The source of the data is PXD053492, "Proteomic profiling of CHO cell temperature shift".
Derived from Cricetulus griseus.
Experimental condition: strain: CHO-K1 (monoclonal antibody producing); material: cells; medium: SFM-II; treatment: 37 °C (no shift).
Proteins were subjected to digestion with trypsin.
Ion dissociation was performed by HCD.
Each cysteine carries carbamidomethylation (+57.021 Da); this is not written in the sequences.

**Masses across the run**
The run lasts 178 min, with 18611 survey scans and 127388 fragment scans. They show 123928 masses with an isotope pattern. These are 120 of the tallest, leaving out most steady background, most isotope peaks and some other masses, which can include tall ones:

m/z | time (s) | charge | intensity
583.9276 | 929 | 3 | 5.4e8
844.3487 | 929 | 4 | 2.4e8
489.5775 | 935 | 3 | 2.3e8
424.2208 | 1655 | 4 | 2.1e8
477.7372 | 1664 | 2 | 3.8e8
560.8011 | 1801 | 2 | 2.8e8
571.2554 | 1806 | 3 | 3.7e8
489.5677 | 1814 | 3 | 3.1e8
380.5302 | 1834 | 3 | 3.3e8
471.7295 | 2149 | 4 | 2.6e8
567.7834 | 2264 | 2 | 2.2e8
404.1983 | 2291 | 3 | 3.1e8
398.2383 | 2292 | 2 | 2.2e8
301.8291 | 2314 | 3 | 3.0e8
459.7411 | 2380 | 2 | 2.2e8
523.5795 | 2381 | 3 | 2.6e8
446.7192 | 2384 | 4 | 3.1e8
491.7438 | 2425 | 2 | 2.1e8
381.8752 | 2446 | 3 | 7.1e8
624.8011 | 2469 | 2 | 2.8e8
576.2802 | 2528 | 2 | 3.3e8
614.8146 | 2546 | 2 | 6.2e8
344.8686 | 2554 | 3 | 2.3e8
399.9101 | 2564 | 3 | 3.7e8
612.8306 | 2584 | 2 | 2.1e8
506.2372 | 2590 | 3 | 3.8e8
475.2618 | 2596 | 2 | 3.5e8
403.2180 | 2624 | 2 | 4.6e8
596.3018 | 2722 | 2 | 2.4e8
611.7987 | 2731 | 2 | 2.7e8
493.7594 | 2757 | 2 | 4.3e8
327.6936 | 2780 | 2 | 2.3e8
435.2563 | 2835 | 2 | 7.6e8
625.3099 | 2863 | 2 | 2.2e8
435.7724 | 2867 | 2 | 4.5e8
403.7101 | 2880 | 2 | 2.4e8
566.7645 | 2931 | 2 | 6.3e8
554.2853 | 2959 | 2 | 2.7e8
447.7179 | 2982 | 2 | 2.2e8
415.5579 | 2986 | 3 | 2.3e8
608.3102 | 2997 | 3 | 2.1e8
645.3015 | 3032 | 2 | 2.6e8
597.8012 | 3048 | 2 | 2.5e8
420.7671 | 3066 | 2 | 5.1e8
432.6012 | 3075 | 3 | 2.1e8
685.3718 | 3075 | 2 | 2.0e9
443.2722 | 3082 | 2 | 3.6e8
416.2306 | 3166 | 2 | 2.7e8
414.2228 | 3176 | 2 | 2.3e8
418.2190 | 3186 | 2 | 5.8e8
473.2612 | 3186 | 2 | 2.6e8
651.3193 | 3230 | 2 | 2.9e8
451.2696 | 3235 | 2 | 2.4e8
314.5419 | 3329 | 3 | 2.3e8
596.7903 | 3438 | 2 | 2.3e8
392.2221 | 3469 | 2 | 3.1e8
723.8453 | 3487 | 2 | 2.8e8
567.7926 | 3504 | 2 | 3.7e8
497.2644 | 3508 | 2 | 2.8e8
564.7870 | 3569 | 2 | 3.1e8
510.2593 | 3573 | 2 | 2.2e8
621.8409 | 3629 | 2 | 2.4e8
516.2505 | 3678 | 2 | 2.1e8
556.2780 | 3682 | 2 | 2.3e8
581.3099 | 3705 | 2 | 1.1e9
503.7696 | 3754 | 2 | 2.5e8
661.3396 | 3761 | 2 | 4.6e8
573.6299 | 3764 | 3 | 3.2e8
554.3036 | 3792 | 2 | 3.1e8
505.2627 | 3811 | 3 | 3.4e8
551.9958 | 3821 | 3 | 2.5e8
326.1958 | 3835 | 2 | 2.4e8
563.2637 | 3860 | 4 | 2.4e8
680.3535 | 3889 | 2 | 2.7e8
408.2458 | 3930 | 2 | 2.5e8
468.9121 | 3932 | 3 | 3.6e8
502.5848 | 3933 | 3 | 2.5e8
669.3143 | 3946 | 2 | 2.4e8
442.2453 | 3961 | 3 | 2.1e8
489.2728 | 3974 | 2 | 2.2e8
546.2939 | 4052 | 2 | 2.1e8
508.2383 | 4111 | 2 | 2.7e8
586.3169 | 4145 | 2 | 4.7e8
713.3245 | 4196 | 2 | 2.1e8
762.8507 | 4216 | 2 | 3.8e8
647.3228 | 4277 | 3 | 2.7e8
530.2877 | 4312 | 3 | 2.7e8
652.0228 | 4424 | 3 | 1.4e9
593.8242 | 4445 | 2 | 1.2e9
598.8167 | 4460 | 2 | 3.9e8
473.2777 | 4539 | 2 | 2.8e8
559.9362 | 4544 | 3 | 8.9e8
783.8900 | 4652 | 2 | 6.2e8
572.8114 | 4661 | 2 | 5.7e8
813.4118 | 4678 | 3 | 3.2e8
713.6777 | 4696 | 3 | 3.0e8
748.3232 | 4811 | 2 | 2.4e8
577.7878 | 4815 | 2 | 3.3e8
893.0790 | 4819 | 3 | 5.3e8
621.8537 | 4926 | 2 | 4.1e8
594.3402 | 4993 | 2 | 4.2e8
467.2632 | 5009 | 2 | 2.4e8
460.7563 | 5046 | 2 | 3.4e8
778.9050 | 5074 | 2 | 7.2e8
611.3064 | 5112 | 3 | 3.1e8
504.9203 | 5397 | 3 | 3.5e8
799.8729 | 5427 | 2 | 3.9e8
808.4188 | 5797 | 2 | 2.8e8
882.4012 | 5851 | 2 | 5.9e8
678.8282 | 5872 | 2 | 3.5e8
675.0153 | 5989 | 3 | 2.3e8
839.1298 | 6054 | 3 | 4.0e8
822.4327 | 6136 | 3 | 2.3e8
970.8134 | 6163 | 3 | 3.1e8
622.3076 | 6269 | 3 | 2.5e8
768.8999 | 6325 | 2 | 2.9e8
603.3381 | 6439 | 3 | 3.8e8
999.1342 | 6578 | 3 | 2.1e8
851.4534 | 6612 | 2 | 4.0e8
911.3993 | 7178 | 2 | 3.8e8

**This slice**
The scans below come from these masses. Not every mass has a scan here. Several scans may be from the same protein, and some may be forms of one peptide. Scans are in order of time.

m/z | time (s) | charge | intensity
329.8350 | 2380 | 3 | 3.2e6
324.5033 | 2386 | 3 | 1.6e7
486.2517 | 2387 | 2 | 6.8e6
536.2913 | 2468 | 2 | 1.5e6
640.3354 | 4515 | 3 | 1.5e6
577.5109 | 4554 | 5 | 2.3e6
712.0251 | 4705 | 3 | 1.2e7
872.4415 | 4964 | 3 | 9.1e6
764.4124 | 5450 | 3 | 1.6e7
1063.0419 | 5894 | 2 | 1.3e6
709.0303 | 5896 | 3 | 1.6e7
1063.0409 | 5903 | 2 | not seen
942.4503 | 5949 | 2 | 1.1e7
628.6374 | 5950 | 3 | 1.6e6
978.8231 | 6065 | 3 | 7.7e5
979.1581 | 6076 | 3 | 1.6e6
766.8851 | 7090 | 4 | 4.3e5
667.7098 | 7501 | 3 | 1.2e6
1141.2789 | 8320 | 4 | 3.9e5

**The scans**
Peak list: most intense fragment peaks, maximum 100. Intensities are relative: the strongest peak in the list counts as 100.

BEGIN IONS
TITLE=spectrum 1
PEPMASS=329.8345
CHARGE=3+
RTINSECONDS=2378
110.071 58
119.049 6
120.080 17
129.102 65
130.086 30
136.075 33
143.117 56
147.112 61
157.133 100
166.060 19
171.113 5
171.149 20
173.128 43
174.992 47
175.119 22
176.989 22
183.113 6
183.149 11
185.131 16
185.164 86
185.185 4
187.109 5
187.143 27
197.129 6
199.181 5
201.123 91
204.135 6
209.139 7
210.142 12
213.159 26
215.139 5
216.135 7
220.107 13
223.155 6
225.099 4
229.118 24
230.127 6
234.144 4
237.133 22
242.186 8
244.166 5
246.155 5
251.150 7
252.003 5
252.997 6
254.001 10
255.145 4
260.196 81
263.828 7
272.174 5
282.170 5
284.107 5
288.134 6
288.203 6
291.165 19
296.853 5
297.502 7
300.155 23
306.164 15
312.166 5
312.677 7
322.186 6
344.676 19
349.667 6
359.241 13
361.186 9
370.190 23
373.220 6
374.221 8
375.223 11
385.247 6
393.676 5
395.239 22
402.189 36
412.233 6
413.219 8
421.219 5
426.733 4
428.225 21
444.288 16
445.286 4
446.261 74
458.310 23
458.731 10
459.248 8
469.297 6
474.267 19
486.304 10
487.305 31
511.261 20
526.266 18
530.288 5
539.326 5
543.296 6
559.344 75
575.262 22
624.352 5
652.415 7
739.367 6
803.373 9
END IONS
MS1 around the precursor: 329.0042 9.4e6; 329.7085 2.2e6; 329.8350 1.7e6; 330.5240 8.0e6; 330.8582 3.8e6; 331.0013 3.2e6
Proposed sequence: ALDLM[+15.9949]HSGK
Posterior probability: 99%
Ions assigned: 147.112 is y1, 204.135 is y2, 291.165 is y3, 428.225 is y4, 575.262 is y5, 288.134 is y5^2+, 344.676 is y6^2+, 803.373 is y7, 402.189 is y7^2+, 458.731 is y8^2+, 185.131 is b2, 300.155 is b3, 129.102 is y1-18, 130.086 is y1-17, 187.109 is y2-17, 511.261 is y5-64, 312.677 is y6-64^2+, 370.190 is y7-64^2+, 393.676 is y7-17^2+, 426.733 is y8-64^2+, 157.133 is a2, 110.071 is Imm-H

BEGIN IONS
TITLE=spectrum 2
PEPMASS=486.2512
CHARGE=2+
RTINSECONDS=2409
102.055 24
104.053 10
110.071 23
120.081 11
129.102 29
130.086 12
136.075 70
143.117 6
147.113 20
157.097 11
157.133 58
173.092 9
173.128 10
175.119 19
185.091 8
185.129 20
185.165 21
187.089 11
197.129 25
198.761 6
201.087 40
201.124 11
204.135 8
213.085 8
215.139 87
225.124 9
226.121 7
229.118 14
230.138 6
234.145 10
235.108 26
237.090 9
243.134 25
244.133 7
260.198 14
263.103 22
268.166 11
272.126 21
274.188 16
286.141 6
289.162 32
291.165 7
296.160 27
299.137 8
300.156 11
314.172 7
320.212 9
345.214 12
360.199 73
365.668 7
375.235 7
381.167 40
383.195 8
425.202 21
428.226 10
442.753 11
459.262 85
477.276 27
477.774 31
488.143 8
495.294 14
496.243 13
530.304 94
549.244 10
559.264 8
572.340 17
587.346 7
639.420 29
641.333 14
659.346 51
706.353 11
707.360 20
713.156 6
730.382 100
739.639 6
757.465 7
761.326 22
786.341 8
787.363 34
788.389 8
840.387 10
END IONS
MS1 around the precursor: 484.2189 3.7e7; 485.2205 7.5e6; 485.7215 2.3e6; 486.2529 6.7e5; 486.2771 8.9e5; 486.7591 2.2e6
Against scan 1, this peptide measures about 15.99 Da lighter. Recurring here: scan 1's b2, b3, y1, y2, y3 and y4. Shifted by that mass: that scan's y5 to 559.264.
Proposed sequence: ALDLMHSGK
Posterior probability: 90%
Ions assigned: 147.113 is y1, 204.135 is y2, 291.165 is y3, 428.226 is y4, 559.264 is y5, 185.129 is b2, 300.156 is b3, 129.102 is y1-18, 130.086 is y1-17, 157.133 is a2, 104.053 is Imm-M, 110.071 is Imm-H

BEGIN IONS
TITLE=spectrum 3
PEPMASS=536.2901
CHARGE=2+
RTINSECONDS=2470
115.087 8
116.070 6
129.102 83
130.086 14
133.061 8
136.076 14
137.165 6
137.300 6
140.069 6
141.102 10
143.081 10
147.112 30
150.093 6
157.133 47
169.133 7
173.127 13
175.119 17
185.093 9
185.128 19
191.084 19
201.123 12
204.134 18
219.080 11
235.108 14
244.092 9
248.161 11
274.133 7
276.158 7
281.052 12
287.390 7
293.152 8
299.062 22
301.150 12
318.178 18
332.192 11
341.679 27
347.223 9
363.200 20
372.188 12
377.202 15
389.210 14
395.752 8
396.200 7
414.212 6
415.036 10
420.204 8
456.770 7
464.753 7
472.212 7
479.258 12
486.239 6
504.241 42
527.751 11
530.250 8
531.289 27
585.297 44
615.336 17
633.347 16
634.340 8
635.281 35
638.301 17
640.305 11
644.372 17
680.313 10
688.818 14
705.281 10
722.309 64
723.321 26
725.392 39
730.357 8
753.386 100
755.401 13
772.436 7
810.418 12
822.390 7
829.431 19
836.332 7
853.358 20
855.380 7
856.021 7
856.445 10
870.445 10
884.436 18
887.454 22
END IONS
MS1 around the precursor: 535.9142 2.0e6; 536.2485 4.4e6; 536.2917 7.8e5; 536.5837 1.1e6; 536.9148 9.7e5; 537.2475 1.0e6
Proposed sequence: ALDQLAQQGK
Posterior probability: 99%
Ions assigned: 147.112 is y1, 204.134 is y2, 332.192 is y3, 531.289 is y5, 644.372 is y6, 772.436 is y7, 887.454 is y8, 185.128 is b2, 129.102 is y1-18, 130.086 is y1-17, 755.401 is y7-17, 157.133 is a2

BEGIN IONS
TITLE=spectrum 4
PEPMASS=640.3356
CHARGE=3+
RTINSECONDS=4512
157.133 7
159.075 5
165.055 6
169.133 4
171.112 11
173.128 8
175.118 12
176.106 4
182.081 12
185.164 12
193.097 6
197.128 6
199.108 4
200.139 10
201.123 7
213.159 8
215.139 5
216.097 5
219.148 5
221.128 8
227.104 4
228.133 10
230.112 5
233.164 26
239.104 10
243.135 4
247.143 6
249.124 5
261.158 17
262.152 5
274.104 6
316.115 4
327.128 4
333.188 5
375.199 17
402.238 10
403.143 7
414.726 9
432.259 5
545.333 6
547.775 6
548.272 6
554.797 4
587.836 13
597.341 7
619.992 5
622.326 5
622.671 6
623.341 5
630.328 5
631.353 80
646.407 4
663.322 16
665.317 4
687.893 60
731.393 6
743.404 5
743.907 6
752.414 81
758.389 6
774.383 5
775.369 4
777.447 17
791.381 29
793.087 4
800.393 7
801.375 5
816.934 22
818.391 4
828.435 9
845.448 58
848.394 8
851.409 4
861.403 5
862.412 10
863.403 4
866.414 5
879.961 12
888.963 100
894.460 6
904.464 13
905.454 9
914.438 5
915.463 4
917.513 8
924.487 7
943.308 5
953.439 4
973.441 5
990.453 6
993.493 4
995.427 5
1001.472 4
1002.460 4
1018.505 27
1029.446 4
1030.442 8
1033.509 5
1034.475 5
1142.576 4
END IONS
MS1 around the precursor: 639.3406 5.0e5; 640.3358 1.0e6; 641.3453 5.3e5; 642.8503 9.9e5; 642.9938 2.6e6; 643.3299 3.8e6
Proposed sequence: AASGEEISTRPFQLVTGR
Posterior probability: 99%
Ions assigned: 175.118 is y1, 333.188 is y3, 432.259 is y4, 545.333 is y5, 917.513 is y8, 587.836 is y10^2+, 631.353 is y11^2+, 687.893 is y12^2+, 752.414 is y13^2+, 816.934 is y14^2+, 845.448 is y15^2+, 888.963 is y16^2+, 924.487 is y17^2+, 230.112 is b3, 743.404 is y13-18^2+, 743.907 is y13-17^2+, 879.961 is y16-18^2+, 915.463 is y17-18^2+, 159.075 is internal-AS, 173.128 is internal-IS-28, 185.164 is internal-LV-28, 201.123 is internal-IS, 213.159 is internal-LV, 215.139 is internal-EI-28, 216.097 is internal-ASG, 243.135 is internal-EI, 274.104 is internal-SGE, 316.115 is internal-GEE, 403.143 is internal-SGEE

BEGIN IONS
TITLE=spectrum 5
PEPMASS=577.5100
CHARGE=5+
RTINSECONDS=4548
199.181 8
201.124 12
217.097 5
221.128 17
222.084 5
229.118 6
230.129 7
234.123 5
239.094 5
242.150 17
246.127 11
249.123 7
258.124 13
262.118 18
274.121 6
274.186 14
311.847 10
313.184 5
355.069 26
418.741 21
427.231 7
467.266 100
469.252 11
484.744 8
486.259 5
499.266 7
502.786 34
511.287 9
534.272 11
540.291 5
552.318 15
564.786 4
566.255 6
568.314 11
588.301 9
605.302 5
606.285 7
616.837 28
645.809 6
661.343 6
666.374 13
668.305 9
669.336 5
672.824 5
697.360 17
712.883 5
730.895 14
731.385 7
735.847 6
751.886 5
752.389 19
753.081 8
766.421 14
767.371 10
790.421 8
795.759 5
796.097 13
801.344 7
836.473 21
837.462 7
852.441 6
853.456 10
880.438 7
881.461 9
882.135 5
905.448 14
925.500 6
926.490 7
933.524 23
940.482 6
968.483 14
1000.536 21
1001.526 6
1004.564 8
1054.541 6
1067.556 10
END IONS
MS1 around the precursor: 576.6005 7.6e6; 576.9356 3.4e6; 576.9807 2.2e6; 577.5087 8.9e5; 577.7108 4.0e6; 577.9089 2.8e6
Proposed sequence: AAVAWEAGKPLSIEEVEVAPPKAHEVR
Posterior probability: 99%
Ions assigned: 274.186 is y2, 540.291 is y4, 836.473 is y7, 418.741 is y7^2+, 933.524 is y8, 467.266 is y8^2+, 311.847 is y8^3+, 1004.564 is y9, 502.786 is y9^2+, 552.318 is y10^2+, 616.837 is y11^2+, 666.374 is y12^2+, 730.895 is y13^2+, 568.314 is y15^3+, 1000.536 is y18^2+, 795.759 is y22^3+, 881.461 is y24^3+, 242.150 is b3, 313.184 is b4, 499.266 is b5, 940.482 is b18^2+, 201.124 is internal-LS, 229.118 is internal-EV, 230.129 is internal-AW-28, 258.124 is internal-AW, 796.097 is y22^3+ isotope

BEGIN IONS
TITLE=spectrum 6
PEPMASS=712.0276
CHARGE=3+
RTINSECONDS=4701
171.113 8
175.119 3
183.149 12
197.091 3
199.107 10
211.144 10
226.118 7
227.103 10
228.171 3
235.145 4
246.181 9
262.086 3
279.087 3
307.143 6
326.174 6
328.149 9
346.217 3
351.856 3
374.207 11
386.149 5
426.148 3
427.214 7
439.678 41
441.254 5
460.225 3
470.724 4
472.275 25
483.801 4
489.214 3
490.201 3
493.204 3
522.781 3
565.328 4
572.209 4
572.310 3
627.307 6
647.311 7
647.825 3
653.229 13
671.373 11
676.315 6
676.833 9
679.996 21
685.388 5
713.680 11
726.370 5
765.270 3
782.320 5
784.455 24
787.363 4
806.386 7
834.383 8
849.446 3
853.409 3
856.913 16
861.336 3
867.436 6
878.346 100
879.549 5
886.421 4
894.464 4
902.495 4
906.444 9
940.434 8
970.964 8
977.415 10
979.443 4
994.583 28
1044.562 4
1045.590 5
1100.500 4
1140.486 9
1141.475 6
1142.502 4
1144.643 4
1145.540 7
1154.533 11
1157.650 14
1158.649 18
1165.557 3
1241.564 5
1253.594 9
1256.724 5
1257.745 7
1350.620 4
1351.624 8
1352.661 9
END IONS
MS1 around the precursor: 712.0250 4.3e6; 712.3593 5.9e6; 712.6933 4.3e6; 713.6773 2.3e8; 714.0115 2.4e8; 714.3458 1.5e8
Proposed sequence: VKAGDTVIPLYVPQCGECK
Posterior probability: 99%
Ions assigned: 307.143 is y2, 493.204 is y4, 653.229 is y5, 878.346 is y7, 439.678 is y7^2+, 977.415 is y8, 489.214 is y8^2+, 1140.486 is y9, 1350.620 is y11, 228.171 is b2, 572.310 is b6, 671.373 is b7, 784.455 is b8, 441.254 is b9^2+, 994.583 is b10, 1157.650 is b11, 1256.724 is b12, 861.336 is y7-17, 211.144 is b2-17, 374.207 is internal-PLY, 386.149 is internal-PQC, 572.209 is internal-PQCGE, 1158.649 is b11 isotope

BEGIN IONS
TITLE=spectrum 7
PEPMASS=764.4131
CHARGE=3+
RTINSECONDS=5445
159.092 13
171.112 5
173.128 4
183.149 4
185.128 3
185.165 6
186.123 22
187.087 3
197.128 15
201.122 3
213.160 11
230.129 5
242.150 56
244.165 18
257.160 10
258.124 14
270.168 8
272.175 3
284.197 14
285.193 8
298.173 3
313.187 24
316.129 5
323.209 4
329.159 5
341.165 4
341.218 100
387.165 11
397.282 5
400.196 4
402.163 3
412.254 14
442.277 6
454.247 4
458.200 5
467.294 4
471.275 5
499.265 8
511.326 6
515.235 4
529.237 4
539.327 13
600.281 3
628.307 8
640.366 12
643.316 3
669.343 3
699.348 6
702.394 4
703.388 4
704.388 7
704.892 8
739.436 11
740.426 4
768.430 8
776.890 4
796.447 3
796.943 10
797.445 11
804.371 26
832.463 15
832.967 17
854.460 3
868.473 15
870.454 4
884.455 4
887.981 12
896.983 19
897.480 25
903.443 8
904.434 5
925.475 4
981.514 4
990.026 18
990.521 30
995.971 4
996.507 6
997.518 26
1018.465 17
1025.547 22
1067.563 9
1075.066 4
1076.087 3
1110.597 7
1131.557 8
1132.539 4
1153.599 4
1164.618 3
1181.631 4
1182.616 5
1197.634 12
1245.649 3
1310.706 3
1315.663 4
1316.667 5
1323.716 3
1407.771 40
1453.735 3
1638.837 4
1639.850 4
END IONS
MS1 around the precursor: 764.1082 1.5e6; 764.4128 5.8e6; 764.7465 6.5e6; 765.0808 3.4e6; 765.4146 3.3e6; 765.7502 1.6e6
Against scan 5, this peptide measures about 592.30 Da lighter. The peaks in common include scan 5's b3, b4 and b5. Shifted by that mass, divided by the ion's charge: scan 5's y8 to 341.218 (y3 here), y8^2+ to 171.112 (y3^2+ here), y18^2+ to 704.388 (y13^2+ here).
Proposed sequence: AAVAWEAGKPLSIEEVEVAPPK
Posterior probability: 99%
Ions assigned: 244.165 is y2, 341.218 is y3, 171.112 is y3^2+, 412.254 is y4, 511.326 is y5, 640.366 is y6, 739.436 is y7, 868.473 is y8, 997.518 is y9, 1110.597 is y10, 1197.634 is y11, 1310.706 is y12, 1407.771 is y13, 704.388 is y13^2+, 768.430 is y14^2+, 796.943 is y15^2+, 832.463 is y16^2+, 896.983 is y17^2+, 990.026 is y18^2+, 1025.547 is y19^2+, 1075.066 is y20^2+, 242.150 is b3, 313.187 is b4, 499.265 is b5, 628.307 is b6, 699.348 is b7, 884.455 is b9, 981.514 is b10, 1181.631 is b12, 323.209 is y3-18, 887.981 is y17-18^2+, 285.193 is a4, 173.128 is internal-LS-28, 186.123 is internal-GK, 201.122 is internal-LS, 230.129 is internal-AW-28, 257.160 is internal-AGK, 258.124 is internal-AW, 298.173 is internal-PLS, 316.129 is internal-WE, 387.165 is internal-AWE, 458.200 is internal-AWEA, 669.343 is internal-PLSIEE, 159.092 is Imm-W, 704.892 is y13^2+ isotope, 797.445 is y15^2+ isotope, 832.967 is y16^2+ isotope, 897.480 is y17^2+ isotope, 990.521 is y18^2+ isotope
Probably co-isolated: VLALLDVPDTSQEK/2 at m/z 764.41, with 213.160 is b2, 284.197 is b3, 397.282 is b4, 804.371 is y7, 903.443 is y8, 1018.465 is y9, 1131.557 is y10, 1315.663 is y12

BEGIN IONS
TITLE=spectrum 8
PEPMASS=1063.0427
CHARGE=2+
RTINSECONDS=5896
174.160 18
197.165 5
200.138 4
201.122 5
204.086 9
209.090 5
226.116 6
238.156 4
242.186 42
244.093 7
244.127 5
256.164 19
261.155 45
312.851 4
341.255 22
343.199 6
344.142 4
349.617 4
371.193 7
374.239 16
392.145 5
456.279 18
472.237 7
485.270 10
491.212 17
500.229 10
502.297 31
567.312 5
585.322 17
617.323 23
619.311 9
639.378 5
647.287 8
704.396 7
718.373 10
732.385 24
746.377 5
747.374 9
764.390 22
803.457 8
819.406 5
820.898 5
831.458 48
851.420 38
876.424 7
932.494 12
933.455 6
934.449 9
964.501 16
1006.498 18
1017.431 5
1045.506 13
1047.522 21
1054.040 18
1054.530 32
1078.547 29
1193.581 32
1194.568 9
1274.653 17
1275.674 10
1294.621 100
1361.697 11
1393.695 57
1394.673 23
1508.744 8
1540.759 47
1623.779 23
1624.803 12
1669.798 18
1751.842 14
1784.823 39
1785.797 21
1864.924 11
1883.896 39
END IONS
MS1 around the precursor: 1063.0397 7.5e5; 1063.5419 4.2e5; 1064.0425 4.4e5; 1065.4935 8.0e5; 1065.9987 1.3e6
Proposed sequence: IKVDEFVTDNLSFDQINK
Posterior probability: 99%
Ions assigned: 261.155 is y2, 374.239 is y3, 502.297 is y4, 617.323 is y5, 764.390 is y6, 851.420 is y7, 964.501 is y8, 1078.547 is y9, 1193.581 is y10, 1294.621 is y11, 1393.695 is y12, 1540.759 is y13, 1669.798 is y14, 1784.823 is y15, 1883.896 is y16, 1006.498 is y17^2+, 242.186 is b2, 341.255 is b3, 456.279 is b4, 585.322 is b5, 732.385 is b6, 831.458 is b7, 932.494 is b8, 1047.522 is b9, 1274.653 is b11, 1361.697 is b12, 1508.744 is b13, 1623.779 is b14, 1751.842 is b15, 876.424 is b15^2+, 1864.924 is b16, 244.127 is y2-17, 485.270 is y4-17, 746.377 is y6-18, 933.455 is y16-18^2+, 567.312 is b5-18, 704.396 is a6, 803.457 is a7, 1054.040 is p-18^2+, 1054.530 is p-17^2+, 201.122 is internal-VT, 244.093 is internal-DQ, 343.199 is internal-KVD, 344.142 is internal-VDE, 392.145 is internal-DEF, 472.237 is internal-KVDE, 491.212 is internal-VDEF

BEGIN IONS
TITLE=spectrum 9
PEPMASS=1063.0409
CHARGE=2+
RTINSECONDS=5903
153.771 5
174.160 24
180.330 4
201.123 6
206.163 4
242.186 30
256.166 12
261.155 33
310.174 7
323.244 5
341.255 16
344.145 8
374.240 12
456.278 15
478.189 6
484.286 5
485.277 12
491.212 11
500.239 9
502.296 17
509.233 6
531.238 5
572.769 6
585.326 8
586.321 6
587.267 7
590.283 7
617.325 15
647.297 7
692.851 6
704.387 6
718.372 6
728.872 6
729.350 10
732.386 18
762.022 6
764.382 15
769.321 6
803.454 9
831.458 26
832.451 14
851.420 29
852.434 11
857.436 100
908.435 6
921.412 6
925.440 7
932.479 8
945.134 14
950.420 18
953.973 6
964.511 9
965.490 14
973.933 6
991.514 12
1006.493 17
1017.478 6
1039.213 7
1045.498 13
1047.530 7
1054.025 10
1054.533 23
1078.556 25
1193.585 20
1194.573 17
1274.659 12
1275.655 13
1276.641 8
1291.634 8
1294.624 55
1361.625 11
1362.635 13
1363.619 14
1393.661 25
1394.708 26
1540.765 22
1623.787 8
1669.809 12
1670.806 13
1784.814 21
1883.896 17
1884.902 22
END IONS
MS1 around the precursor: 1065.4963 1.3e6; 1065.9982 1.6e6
The same precursor as scan 8 and at about the same time. Shared peaks include that scan's y9, y10, y11, y13, y14, y15, y16 and y17^2+.
Proposed sequence: IKVDEFVTDNLSFDQINK
Posterior probability: 99%
Ions assigned: 261.155 is y2, 374.240 is y3, 502.296 is y4, 617.325 is y5, 764.382 is y6, 851.420 is y7, 964.511 is y8, 1078.556 is y9, 1193.585 is y10, 1294.624 is y11, 1540.765 is y13, 1669.809 is y14, 1784.814 is y15, 1883.896 is y16, 1006.493 is y17^2+, 242.186 is b2, 341.255 is b3, 456.278 is b4, 585.326 is b5, 732.386 is b6, 831.458 is b7, 1047.530 is b9, 1274.659 is b11, 1623.787 is b14, 484.286 is y4-18, 485.277 is y4-17, 323.244 is b3-18, 572.769 is b10-17^2+, 1054.025 is p-18^2+, 1054.533 is p-17^2+, 201.123 is internal-VT, 344.145 is internal-VDE, 478.189 is internal-SFDQ, 491.212 is internal-VDEF, 1275.655 is b11 isotope, 1670.806 is y14 isotope, 1884.902 is y16 isotope

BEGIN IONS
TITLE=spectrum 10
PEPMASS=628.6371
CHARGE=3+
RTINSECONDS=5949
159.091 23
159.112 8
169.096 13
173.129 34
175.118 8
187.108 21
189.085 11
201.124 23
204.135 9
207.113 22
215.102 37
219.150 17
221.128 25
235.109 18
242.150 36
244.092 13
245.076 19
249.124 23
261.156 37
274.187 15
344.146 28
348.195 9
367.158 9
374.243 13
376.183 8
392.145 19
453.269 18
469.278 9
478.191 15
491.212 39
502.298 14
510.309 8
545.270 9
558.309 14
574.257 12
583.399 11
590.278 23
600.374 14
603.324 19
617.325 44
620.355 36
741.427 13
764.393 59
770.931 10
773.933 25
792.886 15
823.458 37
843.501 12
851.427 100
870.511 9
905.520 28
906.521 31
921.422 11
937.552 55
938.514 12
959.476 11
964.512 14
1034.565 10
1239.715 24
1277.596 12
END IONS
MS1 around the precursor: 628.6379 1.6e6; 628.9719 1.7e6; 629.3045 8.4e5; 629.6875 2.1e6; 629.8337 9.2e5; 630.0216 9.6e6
Relative to scan 9, this peptide measures about 241.18 Da lighter. Recurring here: scan 9's y2, y3, y4, y5, y6, y7 and y8. Moved by the same mass: that scan's b4 to 215.102 (b2 here), b5 to 344.146 (b3 here), b6 to 491.212 (b4 here), b7 to 590.278 (b5 here).
Proposed sequence: VDEFVTDNLSFDQINK
Posterior probability: 99%
Ions assigned: 261.156 is y2, 374.243 is y3, 502.298 is y4, 617.325 is y5, 764.393 is y6, 851.427 is y7, 964.512 is y8, 215.102 is b2, 344.146 is b3, 491.212 is b4, 590.278 is b5, 1277.596 is y11-17, 187.108 is a2, 348.195 is internal-FVT, 376.183 is internal-EFV, 392.145 is internal-DEF, 478.191 is internal-SFDQ

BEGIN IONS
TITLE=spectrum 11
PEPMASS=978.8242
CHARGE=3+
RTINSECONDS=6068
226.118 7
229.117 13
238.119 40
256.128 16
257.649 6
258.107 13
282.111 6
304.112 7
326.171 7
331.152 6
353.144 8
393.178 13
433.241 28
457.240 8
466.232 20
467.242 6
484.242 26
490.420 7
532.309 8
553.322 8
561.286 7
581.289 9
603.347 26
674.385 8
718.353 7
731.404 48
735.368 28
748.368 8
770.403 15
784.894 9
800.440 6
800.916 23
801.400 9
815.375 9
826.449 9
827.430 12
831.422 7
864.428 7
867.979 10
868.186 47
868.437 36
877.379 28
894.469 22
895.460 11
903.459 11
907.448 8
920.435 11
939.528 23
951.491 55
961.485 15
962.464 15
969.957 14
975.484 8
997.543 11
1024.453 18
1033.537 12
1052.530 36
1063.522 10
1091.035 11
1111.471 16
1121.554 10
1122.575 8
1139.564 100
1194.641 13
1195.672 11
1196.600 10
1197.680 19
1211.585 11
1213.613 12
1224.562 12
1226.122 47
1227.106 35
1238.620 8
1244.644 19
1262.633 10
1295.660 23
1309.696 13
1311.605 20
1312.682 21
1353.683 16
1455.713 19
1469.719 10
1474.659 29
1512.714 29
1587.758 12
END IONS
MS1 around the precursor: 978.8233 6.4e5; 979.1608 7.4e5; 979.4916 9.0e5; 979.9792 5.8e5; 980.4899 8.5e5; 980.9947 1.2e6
Proposed sequence: IDPSAPLDKVCLLGCGVSTGYGAAVNTAK
Posterior probability: 99%
Ions assigned: 433.241 is y4, 532.309 is y5, 603.347 is y6, 674.385 is y7, 731.404 is y8, 894.469 is y9, 951.491 is y10, 1052.530 is y11, 1139.564 is y12, 1295.660 is y14, 1512.714 is y16, 1226.122 is y24^2+, 1353.683 is y27^2+, 229.117 is b2, 326.171 is b3, 484.242 is b5, 581.289 is b6, 1196.600 is b11, 1309.696 is b12, 257.649 is y5-18^2+, 467.242 is y10-18^2+, 1121.554 is y12-18, 561.286 is y12-18^2+, 466.232 is b5-18, 238.119 is internal-PSA-18, 256.128 is internal-PSA

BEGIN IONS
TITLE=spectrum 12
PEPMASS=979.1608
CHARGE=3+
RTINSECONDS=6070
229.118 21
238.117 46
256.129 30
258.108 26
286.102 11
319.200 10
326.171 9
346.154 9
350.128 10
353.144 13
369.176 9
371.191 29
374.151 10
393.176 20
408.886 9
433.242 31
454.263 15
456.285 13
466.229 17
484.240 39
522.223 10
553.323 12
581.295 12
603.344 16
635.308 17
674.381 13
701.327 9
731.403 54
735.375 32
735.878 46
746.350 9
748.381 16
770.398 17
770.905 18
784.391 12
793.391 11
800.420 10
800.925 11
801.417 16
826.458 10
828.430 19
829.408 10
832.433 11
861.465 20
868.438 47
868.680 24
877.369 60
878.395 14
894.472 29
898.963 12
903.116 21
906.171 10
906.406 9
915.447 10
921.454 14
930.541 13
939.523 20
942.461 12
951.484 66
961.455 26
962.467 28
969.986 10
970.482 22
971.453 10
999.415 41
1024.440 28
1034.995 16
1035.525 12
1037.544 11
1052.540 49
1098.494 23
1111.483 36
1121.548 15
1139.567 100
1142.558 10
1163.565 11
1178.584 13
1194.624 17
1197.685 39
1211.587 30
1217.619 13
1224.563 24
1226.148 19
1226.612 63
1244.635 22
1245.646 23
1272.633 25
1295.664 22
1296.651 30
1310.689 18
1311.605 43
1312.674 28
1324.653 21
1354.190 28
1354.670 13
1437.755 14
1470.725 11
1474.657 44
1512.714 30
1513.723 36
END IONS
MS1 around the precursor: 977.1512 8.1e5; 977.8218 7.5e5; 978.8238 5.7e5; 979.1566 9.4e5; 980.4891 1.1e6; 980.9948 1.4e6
Proposed sequence: IDPSAPLDKVCLLGCGVSTGYGAAVNTAK as its M+1 isotope
Posterior probability: 99%
Ions assigned: 319.200 is y3, 433.242 is y4, 603.344 is y6, 674.381 is y7, 731.403 is y8, 894.472 is y9, 951.484 is y10, 1052.540 is y11, 1139.567 is y12, 1295.664 is y14, 1512.714 is y16, 229.118 is b2, 326.171 is b3, 484.240 is b5, 581.295 is b6, 1035.525 is y11-17, 1121.548 is y12-18, 1217.619 is y24-17^2+, 1296.651 is y26-17^2+, 466.229 is b5-18, 1178.584 is b11-18, 238.117 is internal-PSA-18, 256.129 is internal-PSA, 374.151 is internal-GCGV, 454.263 is internal-PLDK, 456.285 is internal-LDKV, 1513.723 is y16 isotope

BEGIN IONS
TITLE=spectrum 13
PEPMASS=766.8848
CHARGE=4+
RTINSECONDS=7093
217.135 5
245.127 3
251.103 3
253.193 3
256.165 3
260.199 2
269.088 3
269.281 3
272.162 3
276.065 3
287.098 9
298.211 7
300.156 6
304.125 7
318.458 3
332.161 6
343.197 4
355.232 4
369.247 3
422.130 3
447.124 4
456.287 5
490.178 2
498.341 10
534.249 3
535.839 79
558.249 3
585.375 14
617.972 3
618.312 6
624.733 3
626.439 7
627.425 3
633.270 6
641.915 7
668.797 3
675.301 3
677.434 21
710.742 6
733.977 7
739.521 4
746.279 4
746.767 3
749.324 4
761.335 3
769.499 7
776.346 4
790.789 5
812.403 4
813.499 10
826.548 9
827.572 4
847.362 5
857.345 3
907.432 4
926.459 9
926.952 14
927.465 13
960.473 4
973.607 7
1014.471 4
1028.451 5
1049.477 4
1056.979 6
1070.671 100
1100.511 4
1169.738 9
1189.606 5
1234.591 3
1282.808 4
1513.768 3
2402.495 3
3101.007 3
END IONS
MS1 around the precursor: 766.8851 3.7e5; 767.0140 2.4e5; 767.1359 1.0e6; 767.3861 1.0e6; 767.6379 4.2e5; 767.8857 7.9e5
Proposed sequence: DGNCTDCIKDCTSALALVPFSIKPLLR
Posterior probability: 99%
Ions assigned: 498.341 is y4, 626.439 is y5, 739.521 is y6, 826.548 is y7, 973.607 is y8, 1070.671 is y9, 535.839 is y9^2+, 1169.738 is y10, 585.375 is y10^2+, 1282.808 is y11, 641.915 is y11^2+, 677.434 is y12^2+, 733.977 is y13^2+, 769.499 is y14^2+, 287.098 is b3, 447.124 is b4, 926.459 is b25^3+, 269.088 is b3-18, 790.789 is b14-18^2+, 217.135 is internal-PF-28, 245.127 is internal-PF, 256.165 is internal-ALA, 272.162 is internal-SAL, 276.065 is internal-DC, 298.211 is internal-LAL, 332.161 is internal-PFS, 343.197 is internal-SALA, 369.247 is internal-ALAL

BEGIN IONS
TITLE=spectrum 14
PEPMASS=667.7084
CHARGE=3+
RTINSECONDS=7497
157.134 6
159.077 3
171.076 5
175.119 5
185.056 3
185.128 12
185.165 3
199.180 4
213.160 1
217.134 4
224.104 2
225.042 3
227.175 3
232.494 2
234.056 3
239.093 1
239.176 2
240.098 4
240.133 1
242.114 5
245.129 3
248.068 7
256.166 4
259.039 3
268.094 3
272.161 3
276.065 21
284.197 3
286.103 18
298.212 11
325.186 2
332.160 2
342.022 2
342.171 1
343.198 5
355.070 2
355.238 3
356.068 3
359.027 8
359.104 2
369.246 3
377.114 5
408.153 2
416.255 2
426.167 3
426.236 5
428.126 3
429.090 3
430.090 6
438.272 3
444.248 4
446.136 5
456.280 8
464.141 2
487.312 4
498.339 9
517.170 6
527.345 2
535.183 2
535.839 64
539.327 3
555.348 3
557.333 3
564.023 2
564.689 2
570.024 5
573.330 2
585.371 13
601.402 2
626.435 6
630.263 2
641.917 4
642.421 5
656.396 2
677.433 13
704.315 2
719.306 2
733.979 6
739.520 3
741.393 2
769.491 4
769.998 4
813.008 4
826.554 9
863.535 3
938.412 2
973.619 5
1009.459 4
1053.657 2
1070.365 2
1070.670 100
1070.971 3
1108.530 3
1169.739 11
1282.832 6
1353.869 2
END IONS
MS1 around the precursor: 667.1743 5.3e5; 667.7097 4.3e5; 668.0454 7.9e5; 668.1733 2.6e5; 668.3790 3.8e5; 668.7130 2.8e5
Compared with scan 13, the neutral mass is about 1063.41 Da lighter. Shared peaks include that scan's y9^2+, y10, y10^2+, y11, y11^2+, y12^2+, y13^2+ and y14^2+.
Proposed sequence: DCTSALALVPFSIKPLLR
Posterior probability: 99%
Ions assigned: 175.119 is y1, 498.339 is y4, 626.435 is y5, 739.520 is y6, 826.554 is y7, 973.619 is y8, 487.312 is y8^2+, 1070.670 is y9, 535.839 is y9^2+, 1169.739 is y10, 585.371 is y10^2+, 1282.832 is y11, 641.917 is y11^2+, 1353.869 is y12, 677.433 is y12^2+, 733.979 is y13^2+, 769.491 is y14^2+, 813.008 is y15^2+, 863.535 is y16^2+, 276.065 is b2, 377.114 is b3, 464.141 is b4, 535.183 is b5, 719.306 is b7, 1053.657 is y9-17, 359.104 is b3-18, 446.136 is b4-18, 517.170 is b5-18, 630.263 is b6-18, 248.068 is a2, 157.134 is internal-AL-28, 159.077 is internal-SA, 185.128 is internal-AL, 185.165 is internal-LV-28, 199.180 is internal-LL-28, 213.160 is internal-LV, 217.134 is internal-PF-28, 227.175 is internal-LL, 245.129 is internal-PF, 256.166 is internal-ALA, 272.161 is internal-SAL, 284.197 is internal-ALV, 298.212 is internal-LAL, 332.160 is internal-PFS, 343.198 is internal-SALA, 642.421 is y11^2+ isotope, 769.998 is y14^2+ isotope

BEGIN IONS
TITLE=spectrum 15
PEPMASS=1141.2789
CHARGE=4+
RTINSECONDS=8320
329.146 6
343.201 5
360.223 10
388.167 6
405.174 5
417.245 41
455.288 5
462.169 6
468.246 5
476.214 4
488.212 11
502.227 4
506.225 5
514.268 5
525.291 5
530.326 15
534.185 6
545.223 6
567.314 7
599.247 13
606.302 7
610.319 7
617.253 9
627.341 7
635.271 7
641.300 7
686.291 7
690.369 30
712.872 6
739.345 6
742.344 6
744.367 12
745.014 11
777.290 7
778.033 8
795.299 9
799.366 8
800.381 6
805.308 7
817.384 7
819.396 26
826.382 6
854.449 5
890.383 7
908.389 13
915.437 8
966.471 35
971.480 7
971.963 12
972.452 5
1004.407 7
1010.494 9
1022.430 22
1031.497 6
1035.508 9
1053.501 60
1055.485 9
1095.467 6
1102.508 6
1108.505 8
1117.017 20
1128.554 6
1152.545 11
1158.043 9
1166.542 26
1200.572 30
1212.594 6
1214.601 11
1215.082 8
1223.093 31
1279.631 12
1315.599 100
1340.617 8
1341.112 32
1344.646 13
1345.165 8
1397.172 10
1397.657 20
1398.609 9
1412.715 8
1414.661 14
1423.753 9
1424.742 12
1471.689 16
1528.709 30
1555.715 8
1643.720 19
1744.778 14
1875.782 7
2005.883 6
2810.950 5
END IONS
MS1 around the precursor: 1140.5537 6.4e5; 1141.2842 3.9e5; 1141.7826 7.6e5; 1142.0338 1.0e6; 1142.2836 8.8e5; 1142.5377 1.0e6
Proposed sequence: EFGATECINPQEFNKPIQEVLIEMTDGGVDFSFECIGNVK
Posterior probability: 99%
Ions assigned: 360.223 is y3, 417.245 is y4, 530.326 is y5, 690.369 is y6, 819.396 is y7, 966.471 is y8, 1053.501 is y9, 1200.572 is y10, 1315.599 is y11, 1414.661 is y12, 1471.689 is y13, 1528.709 is y14, 1643.720 is y15, 1744.778 is y16, 405.174 is b4, 506.225 is b5, 635.271 is b6, 795.299 is b7, 908.389 is b8, 1022.430 is b9, 1117.017 is b19^2+, 1166.542 is b20^2+, 1223.093 is b21^2+, 1279.631 is b22^2+, 343.201 is y3-17, 1035.508 is y9-18, 1397.657 is y12-17, 488.212 is b5-18, 617.253 is b6-18, 777.290 is b7-18, 890.383 is b8-18, 1004.407 is b9-18, 1108.505 is b19-17^2+, 1158.043 is b20-17^2+, 329.146 is internal-DGGV, 388.167 is internal-CIN, 455.288 is internal-EVLI, 468.246 is internal-PIQE, 502.227 is internal-PQEF, 567.314 is internal-PIQEV, 744.367 is internal-PQEFNK

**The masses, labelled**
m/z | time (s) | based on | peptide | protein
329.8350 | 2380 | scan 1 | ALDLM[+15.9949]HSGK | Adh5
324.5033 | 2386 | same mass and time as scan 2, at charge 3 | ALDLMHSGK | Adh5
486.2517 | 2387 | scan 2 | ALDLMHSGK | Adh5
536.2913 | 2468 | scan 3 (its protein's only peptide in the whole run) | ALDQLAQQGK | Psmc3ip (rests on one peptide)
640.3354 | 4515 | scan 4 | AASGEEISTRPFQLVTGR | Adh5
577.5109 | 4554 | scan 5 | AAVAWEAGKPLSIEEVEVAPPKAHEVR | Adh5
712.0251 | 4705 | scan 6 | VKAGDTVIPLYVPQCGECK | Adh5
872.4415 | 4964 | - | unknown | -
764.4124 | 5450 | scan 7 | AAVAWEAGKPLSIEEVEVAPPK | Adh5
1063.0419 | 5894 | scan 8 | IKVDEFVTDNLSFDQINK | Adh5
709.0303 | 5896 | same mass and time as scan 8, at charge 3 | IKVDEFVTDNLSFDQINK | Adh5
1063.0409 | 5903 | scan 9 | IKVDEFVTDNLSFDQINK | Adh5
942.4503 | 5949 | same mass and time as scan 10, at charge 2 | VDEFVTDNLSFDQINK | Adh5
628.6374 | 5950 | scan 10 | VDEFVTDNLSFDQINK | Adh5
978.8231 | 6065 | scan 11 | IDPSAPLDKVCLLGCGVSTGYGAAVNTAK | Adh5
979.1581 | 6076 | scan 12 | IDPSAPLDKVCLLGCGVSTGYGAAVNTAK as its M+1 isotope | Adh5
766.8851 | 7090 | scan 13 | DGNCTDCIKDCTSALALVPFSIKPLLR | Tomm34
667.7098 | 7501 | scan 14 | DCTSALALVPFSIKPLLR | Tomm34
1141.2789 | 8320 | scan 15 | EFGATECINPQEFNKPIQEVLIEMTDGGVDFSFECIGNVK | Adh5

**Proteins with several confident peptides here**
- Scans 1, 2, 4, 5, 6, 7, 8, 9, 10, 11, 12 and 15: 9 peptides of S-(hydroxymethyl)glutathione dehydrogenase (Adh5, A0A061ILB4). These scans cover residues 10-36, 83-101, 160-188, 234-273, 295-312 and 340-366 of its 374 residues.
- Scans 13 and 14: 2 peptides of Mitochondrial import receptor subunit TOM34 (Tomm34, A0A3L7HDR5). These scans cover residues 64-90 of its 307 residues.